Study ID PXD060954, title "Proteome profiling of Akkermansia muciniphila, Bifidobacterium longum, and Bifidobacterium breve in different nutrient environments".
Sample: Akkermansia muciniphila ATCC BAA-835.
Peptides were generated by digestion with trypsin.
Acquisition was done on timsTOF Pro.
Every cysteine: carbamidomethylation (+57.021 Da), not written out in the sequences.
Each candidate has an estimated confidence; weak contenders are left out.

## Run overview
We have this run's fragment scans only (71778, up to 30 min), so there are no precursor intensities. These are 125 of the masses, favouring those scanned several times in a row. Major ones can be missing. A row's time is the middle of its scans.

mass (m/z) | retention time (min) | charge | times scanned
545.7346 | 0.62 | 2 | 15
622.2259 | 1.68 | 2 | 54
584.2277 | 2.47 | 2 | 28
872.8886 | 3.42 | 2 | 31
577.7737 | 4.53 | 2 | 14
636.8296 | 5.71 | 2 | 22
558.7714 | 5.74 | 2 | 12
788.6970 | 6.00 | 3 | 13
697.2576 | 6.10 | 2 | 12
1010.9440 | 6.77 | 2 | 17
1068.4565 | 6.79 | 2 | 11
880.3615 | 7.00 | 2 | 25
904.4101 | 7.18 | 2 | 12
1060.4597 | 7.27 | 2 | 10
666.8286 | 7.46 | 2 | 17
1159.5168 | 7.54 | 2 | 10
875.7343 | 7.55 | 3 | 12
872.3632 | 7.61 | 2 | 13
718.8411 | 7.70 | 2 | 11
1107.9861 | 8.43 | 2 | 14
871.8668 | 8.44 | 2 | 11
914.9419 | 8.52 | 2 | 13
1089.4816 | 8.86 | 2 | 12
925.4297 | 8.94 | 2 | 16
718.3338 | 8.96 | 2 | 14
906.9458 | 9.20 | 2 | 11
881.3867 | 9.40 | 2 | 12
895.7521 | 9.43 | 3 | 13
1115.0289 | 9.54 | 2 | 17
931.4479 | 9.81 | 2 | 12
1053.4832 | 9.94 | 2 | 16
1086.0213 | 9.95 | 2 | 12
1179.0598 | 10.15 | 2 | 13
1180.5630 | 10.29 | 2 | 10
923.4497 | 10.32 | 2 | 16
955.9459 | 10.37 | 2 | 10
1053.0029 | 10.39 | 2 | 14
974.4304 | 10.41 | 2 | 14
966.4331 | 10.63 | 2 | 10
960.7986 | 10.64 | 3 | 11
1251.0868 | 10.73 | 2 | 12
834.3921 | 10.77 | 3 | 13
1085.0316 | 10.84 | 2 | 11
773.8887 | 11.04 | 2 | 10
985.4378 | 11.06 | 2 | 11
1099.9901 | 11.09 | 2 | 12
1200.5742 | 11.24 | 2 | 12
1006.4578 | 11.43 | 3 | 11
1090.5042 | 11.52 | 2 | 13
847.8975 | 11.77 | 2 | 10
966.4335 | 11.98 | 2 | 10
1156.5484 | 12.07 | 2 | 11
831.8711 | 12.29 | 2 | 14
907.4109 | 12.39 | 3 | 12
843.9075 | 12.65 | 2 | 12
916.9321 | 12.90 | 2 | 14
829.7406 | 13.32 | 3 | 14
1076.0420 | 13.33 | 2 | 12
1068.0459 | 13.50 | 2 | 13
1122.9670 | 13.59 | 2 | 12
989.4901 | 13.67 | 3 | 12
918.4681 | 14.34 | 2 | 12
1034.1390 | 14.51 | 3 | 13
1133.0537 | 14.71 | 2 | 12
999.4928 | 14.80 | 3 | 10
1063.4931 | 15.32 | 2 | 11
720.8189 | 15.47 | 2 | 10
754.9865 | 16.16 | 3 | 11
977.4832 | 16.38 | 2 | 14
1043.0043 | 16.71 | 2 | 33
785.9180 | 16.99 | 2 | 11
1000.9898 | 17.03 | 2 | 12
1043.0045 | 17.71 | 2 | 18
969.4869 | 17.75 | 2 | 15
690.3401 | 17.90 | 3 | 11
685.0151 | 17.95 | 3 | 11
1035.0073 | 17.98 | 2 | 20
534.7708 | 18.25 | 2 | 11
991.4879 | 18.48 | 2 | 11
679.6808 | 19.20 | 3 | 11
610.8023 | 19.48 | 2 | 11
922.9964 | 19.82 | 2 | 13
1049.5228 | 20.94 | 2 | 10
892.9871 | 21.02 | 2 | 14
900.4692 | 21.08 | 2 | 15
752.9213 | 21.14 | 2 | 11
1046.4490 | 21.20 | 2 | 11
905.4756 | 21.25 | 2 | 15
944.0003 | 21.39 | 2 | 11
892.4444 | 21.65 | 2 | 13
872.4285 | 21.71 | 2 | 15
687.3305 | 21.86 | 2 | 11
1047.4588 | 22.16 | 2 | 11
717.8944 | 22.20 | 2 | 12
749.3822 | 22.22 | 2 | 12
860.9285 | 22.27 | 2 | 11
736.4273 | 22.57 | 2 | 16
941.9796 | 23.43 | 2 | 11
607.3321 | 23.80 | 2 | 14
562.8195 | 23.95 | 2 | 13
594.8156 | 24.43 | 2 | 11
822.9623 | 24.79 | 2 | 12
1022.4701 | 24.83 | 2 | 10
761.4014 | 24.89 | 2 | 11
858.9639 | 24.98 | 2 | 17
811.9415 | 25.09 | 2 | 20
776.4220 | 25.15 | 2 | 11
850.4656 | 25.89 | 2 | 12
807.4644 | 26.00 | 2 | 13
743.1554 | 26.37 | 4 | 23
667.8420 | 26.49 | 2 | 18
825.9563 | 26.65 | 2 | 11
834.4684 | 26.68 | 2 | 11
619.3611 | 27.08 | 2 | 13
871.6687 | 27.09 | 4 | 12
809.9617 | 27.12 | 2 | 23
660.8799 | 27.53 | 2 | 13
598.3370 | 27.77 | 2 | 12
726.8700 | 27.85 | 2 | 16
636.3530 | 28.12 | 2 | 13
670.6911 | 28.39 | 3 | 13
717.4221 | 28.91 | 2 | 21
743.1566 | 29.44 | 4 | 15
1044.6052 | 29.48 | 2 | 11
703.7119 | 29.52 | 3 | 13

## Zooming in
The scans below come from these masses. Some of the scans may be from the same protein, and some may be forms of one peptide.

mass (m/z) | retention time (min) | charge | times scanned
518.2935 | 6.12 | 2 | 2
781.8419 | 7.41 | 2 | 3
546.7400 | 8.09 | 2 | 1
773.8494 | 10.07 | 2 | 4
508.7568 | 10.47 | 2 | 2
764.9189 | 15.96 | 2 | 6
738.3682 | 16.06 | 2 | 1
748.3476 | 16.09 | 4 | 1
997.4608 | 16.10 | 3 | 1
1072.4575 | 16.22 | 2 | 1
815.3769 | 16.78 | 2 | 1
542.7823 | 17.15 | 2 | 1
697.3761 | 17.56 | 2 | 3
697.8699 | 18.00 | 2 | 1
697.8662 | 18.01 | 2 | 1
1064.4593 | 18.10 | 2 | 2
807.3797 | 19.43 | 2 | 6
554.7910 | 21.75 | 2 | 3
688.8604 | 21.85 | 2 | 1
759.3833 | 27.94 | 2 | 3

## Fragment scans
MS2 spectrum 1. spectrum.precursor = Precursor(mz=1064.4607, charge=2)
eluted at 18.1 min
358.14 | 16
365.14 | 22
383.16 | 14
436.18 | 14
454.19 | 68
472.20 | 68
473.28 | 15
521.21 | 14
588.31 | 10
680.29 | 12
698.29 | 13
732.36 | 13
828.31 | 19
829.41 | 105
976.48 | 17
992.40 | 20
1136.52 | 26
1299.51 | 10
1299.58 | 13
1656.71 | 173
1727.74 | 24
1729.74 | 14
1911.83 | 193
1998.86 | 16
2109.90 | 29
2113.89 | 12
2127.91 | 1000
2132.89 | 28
Peak identities: 473.28 is y4 | 588.31 is y5 | 732.36 is y7 | 829.41 is y8 | 976.48 is y9 | 1136.52 is y10 | 1299.58 is y11 | 1656.71 is y14 | 1727.74 is y15 | 1911.83 is y17 | 1998.86 is y18 | 472.20 is b5 | 698.29 is b7 | 992.40 is b9 | 1299.51 is b11 | 383.16 is b4-H2O | 454.19 is b5-H2O | 680.29 is b7-H2O | 2127.91 is prec | 358.14 is internal PEM | 521.21 is internal PEMY
Rank 1: ESPSAPEMYCFPGSDAINR
Estimated probability: 99%

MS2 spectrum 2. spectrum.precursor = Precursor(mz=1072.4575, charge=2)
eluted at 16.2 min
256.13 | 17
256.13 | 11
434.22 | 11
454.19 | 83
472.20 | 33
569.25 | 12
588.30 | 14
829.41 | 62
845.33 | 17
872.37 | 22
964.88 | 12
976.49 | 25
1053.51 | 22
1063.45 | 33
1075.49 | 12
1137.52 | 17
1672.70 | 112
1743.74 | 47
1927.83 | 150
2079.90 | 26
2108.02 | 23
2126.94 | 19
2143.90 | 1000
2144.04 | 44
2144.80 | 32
Against scan 1, this peptide measures about 15.99 Da heavier. Recurring here: that scan's b5, y5, y8 and y9. Shifted by that mass: that scan's y14 to 1672.70, y15 to 1743.74, y17 to 1927.83.
Peak identities: 588.30 is y5 | 829.41 is y8 | 976.49 is y9 | 1672.70 is y14 | 1743.74 is y15 | 872.37 is y15^2 | 1927.83 is y17 | 472.20 is b5 | 569.25 is b6 | 845.33 is b8 | 454.19 is b5-H2O | 1063.45 is prec-H2O^2 | 2143.90 is prec | 256.13 is internal PSA
Rank 1: ESPSAPEM(ox)YCFPGSDAINR
Estimated probability: 90%

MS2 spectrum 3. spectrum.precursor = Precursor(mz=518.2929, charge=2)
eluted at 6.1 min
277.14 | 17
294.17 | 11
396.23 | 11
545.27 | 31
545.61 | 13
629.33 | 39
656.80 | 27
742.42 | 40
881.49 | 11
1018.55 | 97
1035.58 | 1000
Peak identities: 629.33 is y6 | 742.42 is y7 | 294.17 is b2 | 881.49 is y8-NH3 | 277.14 is b2-NH3 | 1035.58 is prec
Rank 1: HRIPTGQAR
Estimated probability: 90%

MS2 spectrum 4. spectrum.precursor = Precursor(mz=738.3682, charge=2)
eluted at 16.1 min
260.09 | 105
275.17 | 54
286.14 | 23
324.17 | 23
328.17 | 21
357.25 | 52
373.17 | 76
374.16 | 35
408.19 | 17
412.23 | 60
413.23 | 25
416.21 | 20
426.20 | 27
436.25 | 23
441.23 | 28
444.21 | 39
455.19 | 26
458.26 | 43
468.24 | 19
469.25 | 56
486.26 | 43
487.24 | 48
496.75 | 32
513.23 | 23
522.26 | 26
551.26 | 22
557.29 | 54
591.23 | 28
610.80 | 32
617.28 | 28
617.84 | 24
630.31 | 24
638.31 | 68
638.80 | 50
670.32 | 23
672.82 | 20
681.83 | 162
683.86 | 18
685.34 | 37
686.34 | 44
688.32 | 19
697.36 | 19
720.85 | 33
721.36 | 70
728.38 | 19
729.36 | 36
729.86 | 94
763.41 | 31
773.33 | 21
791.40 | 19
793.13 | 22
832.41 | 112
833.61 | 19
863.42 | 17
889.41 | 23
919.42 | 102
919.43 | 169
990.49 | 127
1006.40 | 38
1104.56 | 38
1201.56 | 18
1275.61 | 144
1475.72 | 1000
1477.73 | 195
Peak identities: 275.17 is y3 | 412.23 is y4 | 685.34 is y6 | 832.41 is y7 | 990.49 is y9 | 1275.61 is y12 | 638.31 is y12^2 | 681.83 is y13^2 | 373.17 is b4 | 486.26 is b5 | 557.29 is b6 | 791.40 is b8 | 1201.56 is b11 | 408.19 is y7-NH3^2 | 672.82 is y13-H2O^2 | 468.24 is b5-H2O | 458.26 is a5 | 729.36 is prec-H2O^2 | 729.86 is prec-NH3^2 | 1475.72 is prec | 260.09 is internal SGD | 286.14 is internal GDL
Rank 1: LSGDLASFCLHGAK
Estimated probability: 99%

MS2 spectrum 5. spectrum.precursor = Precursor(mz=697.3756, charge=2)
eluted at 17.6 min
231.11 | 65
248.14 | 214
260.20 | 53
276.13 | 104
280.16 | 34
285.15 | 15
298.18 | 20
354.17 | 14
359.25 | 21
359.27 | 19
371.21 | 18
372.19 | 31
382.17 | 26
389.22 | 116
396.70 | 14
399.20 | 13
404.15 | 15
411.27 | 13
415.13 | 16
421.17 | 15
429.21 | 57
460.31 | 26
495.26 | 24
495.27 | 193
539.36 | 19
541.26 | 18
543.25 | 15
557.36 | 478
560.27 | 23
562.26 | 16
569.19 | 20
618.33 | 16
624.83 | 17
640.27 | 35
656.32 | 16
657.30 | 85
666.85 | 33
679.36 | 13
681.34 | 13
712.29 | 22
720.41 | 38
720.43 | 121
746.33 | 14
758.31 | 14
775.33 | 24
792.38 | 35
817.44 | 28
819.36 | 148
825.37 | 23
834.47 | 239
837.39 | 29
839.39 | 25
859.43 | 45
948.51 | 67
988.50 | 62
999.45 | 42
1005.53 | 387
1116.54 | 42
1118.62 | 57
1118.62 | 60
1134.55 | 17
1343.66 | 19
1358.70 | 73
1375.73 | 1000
Peak identities: 260.20 is y2 | 359.27 is y3 | 460.31 is y4 | 557.36 is y5 | 720.43 is y6 | 834.47 is y7 | 948.51 is y8 | 1005.53 is y9 | 1118.62 is y10 | 276.13 is b2 | 389.22 is b3 | 560.27 is b5 | 837.39 is b7 | 1134.55 is b10 | 539.36 is y5-H2O | 817.44 is y7-NH3 | 988.50 is y9-NH3 | 624.83 is y11-NH3^2 | 371.21 is b3-H2O | 372.19 is b3-NH3 | 429.21 is b4-NH3 | 543.25 is b5-NH3 | 656.32 is b6-H2O | 657.30 is b6-NH3 | 1116.54 is b10-H2O | 248.14 is a2 | 280.16 is internal PTV-H2O | 298.18 is internal PTV | 399.20 is internal IGNN
Rank 1: QFIGNNYPTVLK
Estimated probability: 99%

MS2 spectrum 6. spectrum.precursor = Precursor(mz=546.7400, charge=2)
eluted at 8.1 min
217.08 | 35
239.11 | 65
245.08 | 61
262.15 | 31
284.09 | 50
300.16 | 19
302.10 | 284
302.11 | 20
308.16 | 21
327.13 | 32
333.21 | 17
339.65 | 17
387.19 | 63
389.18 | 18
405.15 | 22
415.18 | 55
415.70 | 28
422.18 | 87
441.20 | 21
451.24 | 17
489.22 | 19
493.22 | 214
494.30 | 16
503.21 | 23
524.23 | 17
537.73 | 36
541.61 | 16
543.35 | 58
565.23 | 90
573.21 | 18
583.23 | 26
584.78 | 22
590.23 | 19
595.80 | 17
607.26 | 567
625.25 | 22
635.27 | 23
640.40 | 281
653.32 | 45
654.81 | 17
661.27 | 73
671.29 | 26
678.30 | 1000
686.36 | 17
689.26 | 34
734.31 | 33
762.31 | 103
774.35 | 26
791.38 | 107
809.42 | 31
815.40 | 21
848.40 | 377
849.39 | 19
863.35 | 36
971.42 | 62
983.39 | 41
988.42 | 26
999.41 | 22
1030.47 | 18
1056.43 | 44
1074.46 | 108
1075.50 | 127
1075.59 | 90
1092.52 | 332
Peak identities: 262.15 is y2 | 422.18 is y3 | 493.22 is y4 | 607.26 is y5 | 678.30 is y6 | 339.65 is y6^2 | 791.38 is y7 | 848.40 is y8 | 489.22 is y9^2 | 245.08 is b2 | 302.10 is b3 | 415.18 is b4 | 671.29 is b7 | 405.15 is y3-NH3 | 590.23 is y5-NH3 | 661.27 is y6-NH3 | 774.35 is y7-NH3 | 387.19 is y7-H2O^2 | 415.70 is y8-H2O^2 | 284.09 is b3-H2O | 583.23 is b6-NH3 | 217.08 is a2 | 537.73 is prec-H2O^2
Rank 1: DEGLANACSR
Estimated probability: 99%
Probably co-isolated: THPNDPNSHPPLVSK/3 at m/z 547.28, with 239.11 is b2 | 543.35 is y5 | 565.23 is b5 | 640.40 is y6 | 1075.59 is y10

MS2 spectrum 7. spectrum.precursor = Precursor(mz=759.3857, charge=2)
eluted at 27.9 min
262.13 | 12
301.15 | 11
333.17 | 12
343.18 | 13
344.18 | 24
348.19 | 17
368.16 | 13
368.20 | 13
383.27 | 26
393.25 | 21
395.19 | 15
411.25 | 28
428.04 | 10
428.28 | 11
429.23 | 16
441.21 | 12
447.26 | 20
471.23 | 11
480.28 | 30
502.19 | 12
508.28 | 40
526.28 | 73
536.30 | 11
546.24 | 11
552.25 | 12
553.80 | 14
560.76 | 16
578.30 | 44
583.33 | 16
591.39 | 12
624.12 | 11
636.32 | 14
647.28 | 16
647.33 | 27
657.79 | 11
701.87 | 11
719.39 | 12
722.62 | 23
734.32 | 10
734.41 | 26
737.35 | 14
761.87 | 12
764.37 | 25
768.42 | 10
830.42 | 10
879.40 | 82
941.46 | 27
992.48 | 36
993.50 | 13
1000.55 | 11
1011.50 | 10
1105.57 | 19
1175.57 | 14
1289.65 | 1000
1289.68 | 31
Peak identities: 348.19 is y3 | 447.26 is y4 | 578.30 is y5 | 764.37 is y6 | 879.40 is y7 | 992.48 is y8 | 1105.57 is y9 | 1289.65 is y11 | 701.87 is y12^2 | 526.28 is b5 | 1175.57 is y10-NH3 | 636.32 is y11-H2O^2 | 395.19 is b4-H2O | 508.28 is b5-H2O | 429.23 is internal SLID
Rank 1: DLPSLIDWMVSNK
Estimated probability: 99%

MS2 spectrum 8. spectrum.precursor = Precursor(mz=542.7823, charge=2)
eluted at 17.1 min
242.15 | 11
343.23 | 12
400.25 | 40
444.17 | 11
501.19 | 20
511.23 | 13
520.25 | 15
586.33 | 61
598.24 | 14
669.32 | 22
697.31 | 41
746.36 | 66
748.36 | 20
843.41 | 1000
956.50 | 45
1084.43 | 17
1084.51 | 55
Peak identities: 400.25 is y4 | 586.33 is y5 | 746.36 is y6 | 843.41 is y7 | 956.50 is y8 | 242.15 is b3 | 444.17 is internal PCW | 501.19 is internal PCWG | 598.24 is internal PCWGP | 697.31 is internal PCWGPV
Rank 1: AGIPCWGPVK
Estimated probability: 99%

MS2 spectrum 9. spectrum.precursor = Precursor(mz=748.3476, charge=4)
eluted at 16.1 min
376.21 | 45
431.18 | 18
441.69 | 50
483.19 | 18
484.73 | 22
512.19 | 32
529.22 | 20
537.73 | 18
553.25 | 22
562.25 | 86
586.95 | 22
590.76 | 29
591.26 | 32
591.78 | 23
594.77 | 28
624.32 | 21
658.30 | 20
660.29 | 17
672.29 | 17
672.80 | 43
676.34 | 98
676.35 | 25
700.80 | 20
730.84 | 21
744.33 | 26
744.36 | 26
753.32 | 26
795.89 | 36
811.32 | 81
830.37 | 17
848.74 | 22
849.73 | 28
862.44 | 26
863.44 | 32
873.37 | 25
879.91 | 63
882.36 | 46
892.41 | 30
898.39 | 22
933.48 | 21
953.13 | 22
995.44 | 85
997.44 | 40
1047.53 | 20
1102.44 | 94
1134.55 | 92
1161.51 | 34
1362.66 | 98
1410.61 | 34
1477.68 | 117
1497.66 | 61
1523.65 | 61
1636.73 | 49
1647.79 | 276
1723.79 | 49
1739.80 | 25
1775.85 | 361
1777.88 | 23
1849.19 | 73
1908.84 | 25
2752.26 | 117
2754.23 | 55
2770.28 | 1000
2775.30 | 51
Peak identities: 376.21 is y4 | 676.34 is y6 | 862.44 is y8 | 933.48 is y9 | 1047.53 is y10 | 1134.55 is y11 | 624.32 is y12^2 | 1362.66 is y13 | 1477.68 is y14 | 795.89 is y15^2 | 1647.79 is y16 | 1775.85 is y17 | 848.74 is y25^3 | 2770.28 is y27 | 1102.44 is b11 | 672.29 is b13^2 | 700.80 is b14^2 | 730.84 is y14-NH3^2 | 879.91 is y17-NH3^2 | 2752.26 is y27-H2O | 431.18 is internal DDIS
Rank 1: GYPETSHSGDAIQGLDDISNASVYHAGTK
Estimated probability: 99%

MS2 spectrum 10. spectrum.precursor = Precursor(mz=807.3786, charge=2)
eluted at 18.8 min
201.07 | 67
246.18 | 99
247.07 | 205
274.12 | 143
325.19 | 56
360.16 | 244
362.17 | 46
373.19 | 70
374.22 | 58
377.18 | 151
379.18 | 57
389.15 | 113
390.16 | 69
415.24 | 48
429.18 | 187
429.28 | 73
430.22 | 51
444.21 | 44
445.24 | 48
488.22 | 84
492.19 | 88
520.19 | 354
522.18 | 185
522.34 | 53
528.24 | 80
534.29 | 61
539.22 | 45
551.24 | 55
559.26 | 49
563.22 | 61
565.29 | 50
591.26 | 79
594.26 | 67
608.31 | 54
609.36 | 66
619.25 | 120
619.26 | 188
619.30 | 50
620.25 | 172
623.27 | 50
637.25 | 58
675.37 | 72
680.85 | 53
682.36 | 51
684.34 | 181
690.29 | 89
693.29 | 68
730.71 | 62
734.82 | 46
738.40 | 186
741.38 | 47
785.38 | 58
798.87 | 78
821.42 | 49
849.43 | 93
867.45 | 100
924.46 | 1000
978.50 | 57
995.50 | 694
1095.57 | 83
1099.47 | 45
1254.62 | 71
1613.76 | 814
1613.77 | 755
Peak identities: 246.18 is y2 | 609.36 is y5 | 738.40 is y6 | 867.45 is y7 | 924.46 is y8 | 995.50 is y9 | 684.34 is y12^2 | 247.07 is b2 | 360.16 is b3 | 520.19 is b4 | 619.26 is b5 | 690.29 is b6 | 849.43 is y7-H2O | 492.19 is a4 | 591.26 is a5 | 798.87 is prec-NH3^2 | 1613.76 is prec | 274.12 is internal LC | 389.15 is internal DLC | 488.22 is internal DLCV
Rank 1: MDLCVAGEESYLVK
Estimated probability: 99%

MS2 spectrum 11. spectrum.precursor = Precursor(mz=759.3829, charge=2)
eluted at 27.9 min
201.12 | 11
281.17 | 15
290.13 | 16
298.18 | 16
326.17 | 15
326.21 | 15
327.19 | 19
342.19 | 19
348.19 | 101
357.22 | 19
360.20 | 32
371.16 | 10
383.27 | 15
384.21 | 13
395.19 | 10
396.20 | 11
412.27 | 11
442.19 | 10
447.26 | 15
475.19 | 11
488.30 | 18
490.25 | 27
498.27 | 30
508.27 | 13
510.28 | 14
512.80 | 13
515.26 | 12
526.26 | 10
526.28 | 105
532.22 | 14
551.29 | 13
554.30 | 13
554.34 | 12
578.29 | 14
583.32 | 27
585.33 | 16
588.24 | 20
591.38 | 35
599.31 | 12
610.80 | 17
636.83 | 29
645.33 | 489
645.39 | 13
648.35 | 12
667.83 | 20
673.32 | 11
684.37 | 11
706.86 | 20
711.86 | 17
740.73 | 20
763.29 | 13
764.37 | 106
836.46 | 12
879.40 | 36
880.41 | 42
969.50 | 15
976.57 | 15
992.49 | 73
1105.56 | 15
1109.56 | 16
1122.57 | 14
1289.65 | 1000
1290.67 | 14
The same precursor as scan 7 and at about the same time. Shared peaks include that scan's y3, y4, y5, y6, y7, y8, y9 and y11.
Peak identities: 348.19 is y3 | 447.26 is y4 | 578.29 is y5 | 764.37 is y6 | 879.40 is y7 | 992.49 is y8 | 1105.56 is y9 | 1289.65 is y11 | 645.33 is y11^2 | 326.17 is b3 | 526.28 is b5 | 636.83 is y11-NH3^2 | 395.19 is b4-H2O | 508.27 is b5-H2O | 298.18 is a3 | 532.22 is internal DWMV
Rank 1: DLPSLIDWMVSNK
Estimated probability: 99%

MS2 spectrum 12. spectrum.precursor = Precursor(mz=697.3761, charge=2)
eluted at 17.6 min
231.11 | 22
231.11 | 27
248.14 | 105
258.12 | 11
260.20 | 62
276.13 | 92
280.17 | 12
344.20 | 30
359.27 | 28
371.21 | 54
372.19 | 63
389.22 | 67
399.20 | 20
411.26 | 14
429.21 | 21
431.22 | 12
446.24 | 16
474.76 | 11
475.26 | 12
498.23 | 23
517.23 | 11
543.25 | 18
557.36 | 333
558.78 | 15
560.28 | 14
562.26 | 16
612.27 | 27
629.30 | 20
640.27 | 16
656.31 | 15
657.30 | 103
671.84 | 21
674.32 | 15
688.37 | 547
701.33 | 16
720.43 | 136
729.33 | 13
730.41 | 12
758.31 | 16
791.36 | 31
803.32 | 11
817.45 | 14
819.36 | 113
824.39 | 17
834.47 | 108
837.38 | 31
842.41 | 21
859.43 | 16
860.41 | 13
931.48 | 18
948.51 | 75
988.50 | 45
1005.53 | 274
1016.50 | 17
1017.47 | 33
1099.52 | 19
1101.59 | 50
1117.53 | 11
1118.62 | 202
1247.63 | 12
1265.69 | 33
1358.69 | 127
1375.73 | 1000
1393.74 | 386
Same precursor as scan 5 and at about the same time. Recurring here: that scan's y2, y3, y5, y6, y7, y8, y9 and y10.
Peak identities: 260.20 is y2 | 359.27 is y3 | 557.36 is y5 | 720.43 is y6 | 834.47 is y7 | 948.51 is y8 | 474.76 is y8^2 | 1005.53 is y9 | 1118.62 is y10 | 1265.69 is y11 | 276.13 is b2 | 389.22 is b3 | 446.24 is b4 | 560.28 is b5 | 674.32 is b6 | 837.38 is b7 | 1247.63 is b11 | 817.45 is y7-NH3 | 931.48 is y8-NH3 | 988.50 is y9-NH3 | 1101.59 is y10-NH3 | 258.12 is b2-H2O | 371.21 is b3-H2O | 372.19 is b3-NH3 | 429.21 is b4-NH3 | 543.25 is b5-NH3 | 656.31 is b6-H2O | 657.30 is b6-NH3 | 1017.47 is b9-H2O | 1117.53 is b10-NH3 | 248.14 is a2 | 688.37 is prec-H2O^2 | 1393.74 is prec | 399.20 is internal IGNN | 411.26 is internal PTVL | 475.26 is y8^2 isotope
Rank 1: QFIGNNYPTVLK
Estimated probability: 99%

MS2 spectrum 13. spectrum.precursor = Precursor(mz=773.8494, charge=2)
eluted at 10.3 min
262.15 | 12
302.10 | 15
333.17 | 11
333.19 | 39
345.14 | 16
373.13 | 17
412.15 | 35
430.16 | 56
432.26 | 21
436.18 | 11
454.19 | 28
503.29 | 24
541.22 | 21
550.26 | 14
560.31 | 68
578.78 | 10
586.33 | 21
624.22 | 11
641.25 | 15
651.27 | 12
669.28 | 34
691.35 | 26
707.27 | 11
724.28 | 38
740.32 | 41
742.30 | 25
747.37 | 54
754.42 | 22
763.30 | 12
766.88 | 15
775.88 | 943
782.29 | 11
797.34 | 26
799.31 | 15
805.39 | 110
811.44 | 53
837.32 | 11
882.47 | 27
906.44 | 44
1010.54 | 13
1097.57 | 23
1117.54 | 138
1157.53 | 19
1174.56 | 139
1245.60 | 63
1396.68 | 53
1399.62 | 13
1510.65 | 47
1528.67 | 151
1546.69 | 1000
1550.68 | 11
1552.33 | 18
Peak identities: 262.15 is y2 | 333.19 is y3 | 432.26 is y4 | 503.29 is y5 | 560.31 is y6 | 691.35 is y7 | 805.39 is y9 | 906.44 is y10 | 1117.54 is y12 | 1174.56 is y13 | 1245.60 is y14 | 302.10 is b3 | 373.13 is b4 | 430.16 is b5 | 641.25 is b7 | 742.30 is b8 | 799.31 is b9 | 550.26 is y12-H2O^2 | 1157.53 is y13-NH3 | 578.78 is y13-H2O^2 | 1399.62 is y16-H2O | 412.15 is b5-H2O | 624.22 is b7-NH3 | 724.28 is b8-H2O | 782.29 is b9-NH3 | 345.14 is a4 | 1546.69 is prec
Rank 1: EGDAGPNTGGMGAVASR
Estimated probability: 99%

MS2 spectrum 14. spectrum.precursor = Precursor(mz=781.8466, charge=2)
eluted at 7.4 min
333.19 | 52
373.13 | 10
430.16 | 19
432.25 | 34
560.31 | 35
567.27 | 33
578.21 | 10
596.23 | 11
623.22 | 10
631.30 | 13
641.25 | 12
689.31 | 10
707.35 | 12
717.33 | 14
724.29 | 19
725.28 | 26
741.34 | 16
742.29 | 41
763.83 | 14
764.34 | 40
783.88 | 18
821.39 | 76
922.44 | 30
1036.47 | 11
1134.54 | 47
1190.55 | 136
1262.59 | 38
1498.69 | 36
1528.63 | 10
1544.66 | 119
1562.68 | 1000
Relative to scan 13, this peptide measures about 15.99 Da heavier. Shared peaks include scan 13's b4, b5, b7, b8, y3, y4 and y6. Moved by the same mass: scan 13's y7 to 707.35, y9 to 821.39, y10 to 922.44, y13 to 1190.55.
Peak identities: 333.19 is y3 | 432.25 is y4 | 560.31 is y6 | 707.35 is y7 | 821.39 is y9 | 922.44 is y10 | 1036.47 is y11 | 567.27 is y12^2 | 1190.55 is y13 | 631.30 is y14^2 | 717.33 is y16^2 | 373.13 is b4 | 430.16 is b5 | 641.25 is b7 | 742.29 is b8 | 724.29 is b8-H2O | 725.28 is b8-NH3 | 1562.68 is prec
Rank 1: EGDAGPNTGGM(ox)GAVASR
Estimated probability: 99%

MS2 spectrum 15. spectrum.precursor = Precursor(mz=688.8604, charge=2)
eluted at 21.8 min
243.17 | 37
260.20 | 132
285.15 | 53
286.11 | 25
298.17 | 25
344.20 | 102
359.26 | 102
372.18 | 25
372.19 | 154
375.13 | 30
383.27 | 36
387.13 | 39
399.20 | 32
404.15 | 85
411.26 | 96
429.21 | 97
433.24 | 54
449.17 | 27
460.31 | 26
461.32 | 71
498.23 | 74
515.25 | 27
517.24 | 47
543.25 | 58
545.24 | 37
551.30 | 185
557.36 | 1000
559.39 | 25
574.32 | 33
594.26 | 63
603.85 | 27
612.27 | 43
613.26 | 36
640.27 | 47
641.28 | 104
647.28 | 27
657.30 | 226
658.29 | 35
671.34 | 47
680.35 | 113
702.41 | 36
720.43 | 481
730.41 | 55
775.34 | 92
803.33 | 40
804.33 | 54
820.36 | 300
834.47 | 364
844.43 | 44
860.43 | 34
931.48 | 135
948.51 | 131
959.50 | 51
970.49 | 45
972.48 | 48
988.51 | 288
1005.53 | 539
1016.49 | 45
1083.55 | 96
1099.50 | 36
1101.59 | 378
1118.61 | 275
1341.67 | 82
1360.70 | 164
Compared with scan 5, this peptide measures about 17.03 Da lighter. The peaks in common include that scan's y3, y4, y5, y6, y7, y8, y9 and y10. Shifted by that mass: scan 5's b3 to 372.19, b5 to 543.25, b7 to 820.36.
Peak identities: 260.20 is y2 | 359.26 is y3 | 460.31 is y4 | 557.36 is y5 | 720.43 is y6 | 834.47 is y7 | 948.51 is y8 | 1005.53 is y9 | 1118.61 is y10 | 372.19 is b3 | 429.21 is b4 | 543.25 is b5 | 657.30 is b6 | 820.36 is b7 | 243.17 is y2-NH3 | 702.41 is y6-H2O | 931.48 is y8-NH3 | 988.51 is y9-NH3 | 1101.59 is y10-NH3 | 551.30 is y10-NH3^2 | 640.27 is b6-NH3 | 803.33 is b7-NH3 | 1099.50 is b10-H2O | 344.20 is a3 | 515.25 is a5 | 680.35 is prec-NH3^2 | 285.15 is internal IGN | 286.11 is internal GNN | 298.17 is internal PTV | 399.20 is internal IGNN | 411.26 is internal PTVL | 449.17 is internal GNNY
Rank 1: (pyro)-QFIGNNYPTVLK
Estimated probability: 99%

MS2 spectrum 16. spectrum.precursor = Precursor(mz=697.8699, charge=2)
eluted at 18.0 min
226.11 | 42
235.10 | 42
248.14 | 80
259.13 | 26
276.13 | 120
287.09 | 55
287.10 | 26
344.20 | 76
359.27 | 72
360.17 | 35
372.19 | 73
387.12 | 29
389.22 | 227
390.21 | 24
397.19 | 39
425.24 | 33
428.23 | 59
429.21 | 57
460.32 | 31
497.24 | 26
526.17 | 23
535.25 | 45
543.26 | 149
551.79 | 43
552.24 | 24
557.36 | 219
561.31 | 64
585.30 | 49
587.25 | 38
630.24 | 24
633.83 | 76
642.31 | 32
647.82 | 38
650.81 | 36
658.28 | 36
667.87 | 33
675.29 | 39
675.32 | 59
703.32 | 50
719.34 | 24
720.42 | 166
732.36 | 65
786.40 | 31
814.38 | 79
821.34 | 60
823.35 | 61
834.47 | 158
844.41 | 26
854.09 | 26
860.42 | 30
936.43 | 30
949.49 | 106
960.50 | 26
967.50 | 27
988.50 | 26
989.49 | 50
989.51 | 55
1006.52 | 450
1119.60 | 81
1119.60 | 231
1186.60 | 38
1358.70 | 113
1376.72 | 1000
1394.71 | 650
Against scan 12, this peptide measures about 0.99 Da heavier. Shared peaks include that scan's b2, b3, y3, y5, y6 and y7. Shifted by that mass: that scan's b6 to 675.32, y8 to 949.49, y9 to 1006.52, y10 to 1119.60.
Peak identities: 359.27 is y3 | 460.32 is y4 | 557.36 is y5 | 720.42 is y6 | 834.47 is y7 | 949.49 is y8 | 1006.52 is y9 | 1119.60 is y10 | 633.83 is y11^2 | 276.13 is b2 | 389.22 is b3 | 675.32 is b6 | 988.50 is y9-H2O | 989.49 is y9-NH3 | 551.79 is y10-NH3^2 | 372.19 is b3-NH3 | 428.23 is b4-H2O | 429.21 is b4-NH3 | 543.26 is b5-H2O | 658.28 is b6-NH3 | 821.34 is b7-NH3 | 248.14 is a2 | 287.10 is internal GN(deam)N
Rank 1: QFIGN(deam)NYPTVLK
Estimated probability: 90%
Competing matches: QFIGNN(deam)YPTVLK, probability 5%

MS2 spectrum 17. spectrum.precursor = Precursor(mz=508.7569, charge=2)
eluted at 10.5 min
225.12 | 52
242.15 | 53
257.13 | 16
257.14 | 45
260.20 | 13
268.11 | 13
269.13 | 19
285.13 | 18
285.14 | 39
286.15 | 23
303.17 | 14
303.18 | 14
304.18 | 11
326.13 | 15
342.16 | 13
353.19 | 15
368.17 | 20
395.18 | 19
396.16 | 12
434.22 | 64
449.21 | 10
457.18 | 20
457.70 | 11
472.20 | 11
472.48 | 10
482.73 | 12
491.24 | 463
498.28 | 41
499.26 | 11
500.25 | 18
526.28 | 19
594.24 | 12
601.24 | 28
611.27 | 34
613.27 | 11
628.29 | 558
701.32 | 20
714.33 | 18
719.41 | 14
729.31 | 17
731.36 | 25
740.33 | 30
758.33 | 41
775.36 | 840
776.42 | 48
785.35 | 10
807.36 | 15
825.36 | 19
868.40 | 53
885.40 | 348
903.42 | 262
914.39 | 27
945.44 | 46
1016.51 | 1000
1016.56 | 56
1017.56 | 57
Peak identities: 303.18 is y2 | 434.22 is y3 | 491.24 is y4 | 628.29 is y5 | 775.36 is y6 | 903.42 is y7 | 242.15 is b2 | 526.28 is b4 | 714.33 is b6 | 286.15 is y2-NH3 | 611.27 is y5-NH3 | 758.33 is y6-NH3 | 225.12 is b2-NH3 | 825.36 is b7-NH3 | 498.28 is a4 | 500.25 is prec-NH3^2 | 1016.51 is prec | 257.14 is internal FH-CO | 285.13 is internal FH | 326.13 is internal HGM | 342.16 is internal FHG
Rank 1: IQFHGMQR
Estimated probability: 99%

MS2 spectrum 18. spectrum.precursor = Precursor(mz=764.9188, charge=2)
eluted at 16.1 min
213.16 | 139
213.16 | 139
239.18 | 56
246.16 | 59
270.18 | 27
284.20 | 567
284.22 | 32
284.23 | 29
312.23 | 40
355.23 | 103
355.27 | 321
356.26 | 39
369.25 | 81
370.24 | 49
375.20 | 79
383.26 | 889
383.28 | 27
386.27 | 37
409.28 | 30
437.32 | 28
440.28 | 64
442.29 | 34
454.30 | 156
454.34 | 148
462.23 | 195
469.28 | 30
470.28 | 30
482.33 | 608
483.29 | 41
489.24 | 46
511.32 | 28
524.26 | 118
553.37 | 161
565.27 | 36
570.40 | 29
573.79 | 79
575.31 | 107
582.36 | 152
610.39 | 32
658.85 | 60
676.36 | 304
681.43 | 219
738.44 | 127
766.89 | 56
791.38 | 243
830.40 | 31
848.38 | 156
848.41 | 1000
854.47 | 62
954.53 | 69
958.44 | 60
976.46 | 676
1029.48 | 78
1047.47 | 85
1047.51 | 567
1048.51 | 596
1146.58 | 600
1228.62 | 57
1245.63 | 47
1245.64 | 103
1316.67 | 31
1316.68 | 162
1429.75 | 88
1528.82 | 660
Peak identities: 246.16 is y2 | 375.20 is y3 | 462.23 is y4 | 575.31 is y5 | 676.36 is y6 | 791.38 is y7 | 848.41 is y8 | 976.46 is y9 | 1047.51 is y10 | 524.26 is y10^2 | 1146.58 is y11 | 573.79 is y11^2 | 1245.64 is y12 | 1316.68 is y13 | 658.85 is y13^2 | 1429.75 is y14 | 213.16 is b2 | 284.20 is b3 | 383.26 is b4 | 482.33 is b5 | 553.37 is b6 | 681.43 is b7 | 738.44 is b8 | 954.53 is b10 | 830.40 is y8-H2O | 958.44 is y9-H2O | 1029.48 is y10-H2O | 565.27 is y11-NH3^2 | 1228.62 is y12-NH3 | 355.27 is a4 | 454.34 is a5 | 1528.82 is prec | 270.18 is internal AVV | 1048.51 is y10 isotope
Rank 1: VLAVVAQGDTLSEAR
Estimated probability: 99%

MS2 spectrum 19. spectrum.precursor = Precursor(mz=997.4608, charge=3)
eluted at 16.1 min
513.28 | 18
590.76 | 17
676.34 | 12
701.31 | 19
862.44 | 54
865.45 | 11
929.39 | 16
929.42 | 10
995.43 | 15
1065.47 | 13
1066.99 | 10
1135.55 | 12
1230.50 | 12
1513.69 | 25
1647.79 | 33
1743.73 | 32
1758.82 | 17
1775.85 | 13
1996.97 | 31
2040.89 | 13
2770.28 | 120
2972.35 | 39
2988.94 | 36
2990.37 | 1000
The same neutral mass as scan 9, at another charge and at about the same time. Shared peaks include scan 9's y6, y8, y16, y17 and y27.
Peak identities: 513.28 is y5 | 676.34 is y6 | 862.44 is y8 | 1647.79 is y16 | 1775.85 is y17 | 2770.28 is y27 | 1513.69 is b15 | 1743.73 is b17 | 1758.82 is y17-NH3 | 2040.89 is b20-NH3 | 2990.37 is prec
Rank 1: GYPETSHSGDAIQGLDDISNASVYHAGTK
Estimated probability: 90%

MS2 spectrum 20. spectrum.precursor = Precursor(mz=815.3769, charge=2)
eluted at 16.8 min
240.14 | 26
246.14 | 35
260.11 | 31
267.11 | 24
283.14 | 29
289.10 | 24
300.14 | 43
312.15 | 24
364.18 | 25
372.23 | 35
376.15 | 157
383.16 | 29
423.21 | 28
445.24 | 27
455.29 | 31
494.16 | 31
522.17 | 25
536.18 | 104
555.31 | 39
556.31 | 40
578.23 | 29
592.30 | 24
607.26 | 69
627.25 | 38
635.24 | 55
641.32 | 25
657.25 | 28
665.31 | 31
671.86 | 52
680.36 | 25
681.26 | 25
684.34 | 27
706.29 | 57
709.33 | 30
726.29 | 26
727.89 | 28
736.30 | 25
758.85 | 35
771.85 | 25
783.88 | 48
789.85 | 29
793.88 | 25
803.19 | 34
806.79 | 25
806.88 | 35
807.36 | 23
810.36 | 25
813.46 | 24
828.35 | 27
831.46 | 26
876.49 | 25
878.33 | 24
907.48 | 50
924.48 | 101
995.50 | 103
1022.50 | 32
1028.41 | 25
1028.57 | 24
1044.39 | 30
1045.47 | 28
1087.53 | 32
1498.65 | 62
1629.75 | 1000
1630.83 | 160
Relative to scan 10, this peptide measures about 16.00 Da heavier. Shared peaks include scan 10's y9 and y12^2. Moved by the same mass: that scan's b3 to 376.15, b4 to 536.18, b6 to 706.29.
Peak identities: 995.50 is y9 | 684.34 is y12^2 | 376.15 is b3 | 536.18 is b4 | 635.24 is b5 | 706.29 is b6 | 312.15 is b3-CH4SO | 828.35 is b8-CH4SO | 607.26 is a5
Rank 1: M(ox)DLCVAGEESYLVK
Estimated probability: 90%

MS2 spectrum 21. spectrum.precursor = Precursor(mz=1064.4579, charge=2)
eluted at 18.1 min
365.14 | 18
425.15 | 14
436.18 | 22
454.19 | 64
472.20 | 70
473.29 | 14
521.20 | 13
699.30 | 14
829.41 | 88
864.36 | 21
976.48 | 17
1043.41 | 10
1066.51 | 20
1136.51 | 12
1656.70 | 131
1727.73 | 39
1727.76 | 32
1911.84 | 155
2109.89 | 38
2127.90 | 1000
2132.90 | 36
Same precursor as scan 1 and at about the same time. The peaks in common include that scan's b5, y4, y8, y9, y10, y14, y15 and y17.
Peak identities: 473.29 is y4 | 829.41 is y8 | 976.48 is y9 | 1136.51 is y10 | 1656.70 is y14 | 1727.76 is y15 | 864.36 is y15^2 | 1911.84 is y17 | 472.20 is b5 | 454.19 is b5-H2O | 2127.90 is prec | 521.20 is internal PEMY
Rank 1: ESPSAPEMYCFPGSDAINR
Estimated probability: 90%

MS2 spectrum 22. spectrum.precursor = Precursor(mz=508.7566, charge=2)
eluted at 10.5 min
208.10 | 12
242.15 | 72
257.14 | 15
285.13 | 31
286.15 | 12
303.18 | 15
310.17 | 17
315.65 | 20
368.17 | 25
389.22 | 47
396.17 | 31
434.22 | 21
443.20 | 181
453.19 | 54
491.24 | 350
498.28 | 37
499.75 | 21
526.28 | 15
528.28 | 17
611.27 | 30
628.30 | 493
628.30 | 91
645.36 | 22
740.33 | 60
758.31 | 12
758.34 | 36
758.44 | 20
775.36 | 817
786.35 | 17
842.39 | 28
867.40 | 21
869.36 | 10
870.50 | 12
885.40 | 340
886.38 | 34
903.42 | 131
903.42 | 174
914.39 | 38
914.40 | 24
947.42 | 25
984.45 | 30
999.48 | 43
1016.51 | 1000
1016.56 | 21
The same precursor as scan 17 and at about the same time. Recurring here: scan 17's b2, b4, y2, y3, y4, y5, y6 and y7.
Peak identities: 303.18 is y2 | 434.22 is y3 | 491.24 is y4 | 628.30 is y5 | 775.36 is y6 | 903.42 is y7 | 242.15 is b2 | 389.22 is b3 | 526.28 is b4 | 842.39 is b7 | 286.15 is y2-NH3 | 611.27 is y5-NH3 | 758.34 is y6-NH3 | 886.38 is y7-NH3 | 498.28 is a4 | 499.75 is prec-H2O^2 | 1016.51 is prec
Rank 1: IQFHGMQR
Estimated probability: 99%

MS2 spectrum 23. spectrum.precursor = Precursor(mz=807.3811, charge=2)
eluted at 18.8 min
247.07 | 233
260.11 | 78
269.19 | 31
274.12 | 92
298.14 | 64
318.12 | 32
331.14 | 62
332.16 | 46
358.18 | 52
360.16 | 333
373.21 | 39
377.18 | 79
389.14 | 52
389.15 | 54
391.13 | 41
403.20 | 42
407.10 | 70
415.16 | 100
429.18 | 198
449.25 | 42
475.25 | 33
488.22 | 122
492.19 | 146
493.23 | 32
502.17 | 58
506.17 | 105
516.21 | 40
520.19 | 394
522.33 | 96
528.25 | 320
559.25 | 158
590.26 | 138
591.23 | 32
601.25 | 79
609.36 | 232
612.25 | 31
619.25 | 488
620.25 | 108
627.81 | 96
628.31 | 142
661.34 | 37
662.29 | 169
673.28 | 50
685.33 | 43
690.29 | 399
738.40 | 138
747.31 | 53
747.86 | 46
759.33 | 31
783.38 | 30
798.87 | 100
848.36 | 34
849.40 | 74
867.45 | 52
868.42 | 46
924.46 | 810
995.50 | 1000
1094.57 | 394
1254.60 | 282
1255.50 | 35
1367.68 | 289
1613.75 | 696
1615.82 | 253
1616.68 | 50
The same precursor as scan 10 and at about the same time. Recurring here: that scan's b4, b5, b6, y5, y6, y7, y8 and y9.
Peak identities: 522.33 is y4 | 609.36 is y5 | 738.40 is y6 | 867.45 is y7 | 924.46 is y8 | 995.50 is y9 | 1094.57 is y10 | 1254.60 is y11 | 627.81 is y11^2 | 1367.68 is y12 | 247.07 is b2 | 360.16 is b3 | 520.19 is b4 | 619.25 is b5 | 690.29 is b6 | 747.31 is b7 | 1255.50 is b11 | 502.17 is b4-H2O | 601.25 is b5-H2O | 332.16 is a3 | 492.19 is a4 | 662.29 is a6 | 798.87 is prec-NH3^2 | 1613.75 is prec | 260.11 is internal CV | 331.14 is internal CVA | 389.15 is internal DLC | 488.22 is internal DLCV | 628.31 is y11^2 isotope
Rank 1: MDLCVAGEESYLVK
Estimated probability: 99%

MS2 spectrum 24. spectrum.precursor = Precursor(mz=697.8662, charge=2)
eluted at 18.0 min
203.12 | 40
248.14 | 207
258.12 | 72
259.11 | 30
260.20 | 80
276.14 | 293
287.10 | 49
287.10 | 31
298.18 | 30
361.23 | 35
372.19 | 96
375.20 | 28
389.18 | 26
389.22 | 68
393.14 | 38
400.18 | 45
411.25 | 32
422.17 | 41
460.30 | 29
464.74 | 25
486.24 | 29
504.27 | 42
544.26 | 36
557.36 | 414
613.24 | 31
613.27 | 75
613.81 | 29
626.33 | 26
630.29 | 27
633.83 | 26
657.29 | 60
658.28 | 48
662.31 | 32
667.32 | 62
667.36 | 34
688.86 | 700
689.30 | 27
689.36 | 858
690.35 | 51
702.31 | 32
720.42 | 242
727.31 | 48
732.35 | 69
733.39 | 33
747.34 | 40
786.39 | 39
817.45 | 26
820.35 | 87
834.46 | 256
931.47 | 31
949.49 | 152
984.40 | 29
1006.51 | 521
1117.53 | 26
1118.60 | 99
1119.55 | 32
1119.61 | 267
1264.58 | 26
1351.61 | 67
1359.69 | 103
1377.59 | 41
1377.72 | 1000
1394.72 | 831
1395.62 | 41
Same precursor as scan 16 and at about the same time. Shared peaks include that scan's y4, y5, y6, y7, y8, y9, y10 and y11^2.
Peak identities: 260.20 is y2 | 460.30 is y4 | 557.36 is y5 | 720.42 is y6 | 834.46 is y7 | 949.49 is y8 | 1006.51 is y9 | 1119.61 is y10 | 633.83 is y11^2 | 276.14 is b2 | 389.22 is b3 | 817.45 is y7-NH3 | 931.47 is y8-H2O | 258.12 is b2-H2O | 259.11 is b2-NH3 | 372.19 is b3-NH3 | 657.29 is b6-H2O | 658.28 is b6-NH3 | 820.35 is b7-H2O | 1117.53 is b10-H2O | 248.14 is a2 | 361.23 is a3 | 688.86 is prec-H2O^2 | 689.36 is prec-NH3^2 | 1394.72 is prec | 287.10 is internal GN(deam)N | 298.18 is internal PTV | 393.14 is internal N(deam)NY | 400.18 is internal IGN(deam)N
Rank 1: QFIGN(deam)NYPTVLK
Estimated probability: 98%

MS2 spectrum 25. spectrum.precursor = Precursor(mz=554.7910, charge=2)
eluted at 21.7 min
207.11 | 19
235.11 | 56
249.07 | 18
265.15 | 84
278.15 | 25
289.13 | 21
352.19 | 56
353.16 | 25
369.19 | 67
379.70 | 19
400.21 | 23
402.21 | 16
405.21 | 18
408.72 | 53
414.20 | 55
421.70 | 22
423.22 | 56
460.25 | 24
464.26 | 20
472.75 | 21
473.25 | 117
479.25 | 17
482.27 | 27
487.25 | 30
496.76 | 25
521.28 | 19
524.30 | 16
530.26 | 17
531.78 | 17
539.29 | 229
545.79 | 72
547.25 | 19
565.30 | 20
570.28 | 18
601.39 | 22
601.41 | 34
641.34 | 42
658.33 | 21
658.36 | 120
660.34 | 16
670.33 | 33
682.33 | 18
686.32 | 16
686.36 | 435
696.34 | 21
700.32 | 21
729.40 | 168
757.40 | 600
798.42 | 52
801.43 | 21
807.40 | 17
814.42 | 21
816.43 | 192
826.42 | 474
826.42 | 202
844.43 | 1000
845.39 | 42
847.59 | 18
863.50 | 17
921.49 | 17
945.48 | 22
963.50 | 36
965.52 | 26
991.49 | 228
Peak identities: 265.15 is y2 | 352.19 is y3 | 423.22 is y4 | 369.19 is b3 | 482.27 is b4 | 539.29 is b5 | 686.36 is b6 | 757.40 is b7 | 844.43 is b8 | 991.49 is b9 | 405.21 is y4-H2O | 464.26 is b4-H2O | 521.28 is b5-H2O | 826.42 is b8-H2O | 414.20 is b8-NH3^2 | 487.25 is b9-H2O^2 | 658.36 is a6 | 729.40 is a7 | 816.43 is a8 | 963.50 is a9 | 545.79 is prec-H2O^2 | 235.11 is internal SF | 530.26 is internal PDIGF
Rank 1: RPDIGFASFV
Estimated probability: 99%

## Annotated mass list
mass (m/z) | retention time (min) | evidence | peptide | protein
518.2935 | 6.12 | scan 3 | HRIPTGQAR | purD
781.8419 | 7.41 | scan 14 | EGDAGPNTGGM(ox)GAVASR | purD
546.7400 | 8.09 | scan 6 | DEGLANACSR | purD
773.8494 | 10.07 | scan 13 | EGDAGPNTGGMGAVASR | purD
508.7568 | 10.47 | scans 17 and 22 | IQFHGMQR | purD
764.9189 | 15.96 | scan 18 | VLAVVAQGDTLSEAR | purD
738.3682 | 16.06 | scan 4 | LSGDLASFCLHGAK | purD
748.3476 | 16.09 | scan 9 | GYPETSHSGDAIQGLDDISNASVYHAGTK | purD
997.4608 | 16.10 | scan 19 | GYPETSHSGDAIQGLDDISNASVYHAGTK | purD
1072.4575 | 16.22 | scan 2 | ESPSAPEM(ox)YCFPGSDAINR | purD
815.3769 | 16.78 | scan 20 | M(ox)DLCVAGEESYLVK | purD
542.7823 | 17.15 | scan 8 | AGIPCWGPVK | purD
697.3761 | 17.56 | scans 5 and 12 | QFIGNNYPTVLK | purD
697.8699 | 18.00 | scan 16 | QFIGN(deam)NYPTVLK (site uncertain) | purD
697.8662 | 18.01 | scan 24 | QFIGN(deam)NYPTVLK | purD
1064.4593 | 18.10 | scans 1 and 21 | ESPSAPEMYCFPGSDAINR | purD
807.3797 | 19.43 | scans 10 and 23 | MDLCVAGEESYLVK | purD
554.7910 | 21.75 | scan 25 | RPDIGFASFV | purD
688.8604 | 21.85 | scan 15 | (pyro)-QFIGNNYPTVLK | purD
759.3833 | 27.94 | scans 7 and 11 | DLPSLIDWMVSNK | purD

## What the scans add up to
- Scans 1, 2, 3, 4, 5, 6, 7, 8, 9, 10, 11, 12, 13, 14, 15, 16, 17, 18, 19, 20, 21, 22, 23, 24 and 25: 13 peptides of Phosphoribosylamine--glycine ligase (purD, B2UN65). These scans cover residues 21-39, 48-94, 113-121, 131-142, 215-231, 297-310, 334-362, 377-391 and 401-418 of its 418 residues.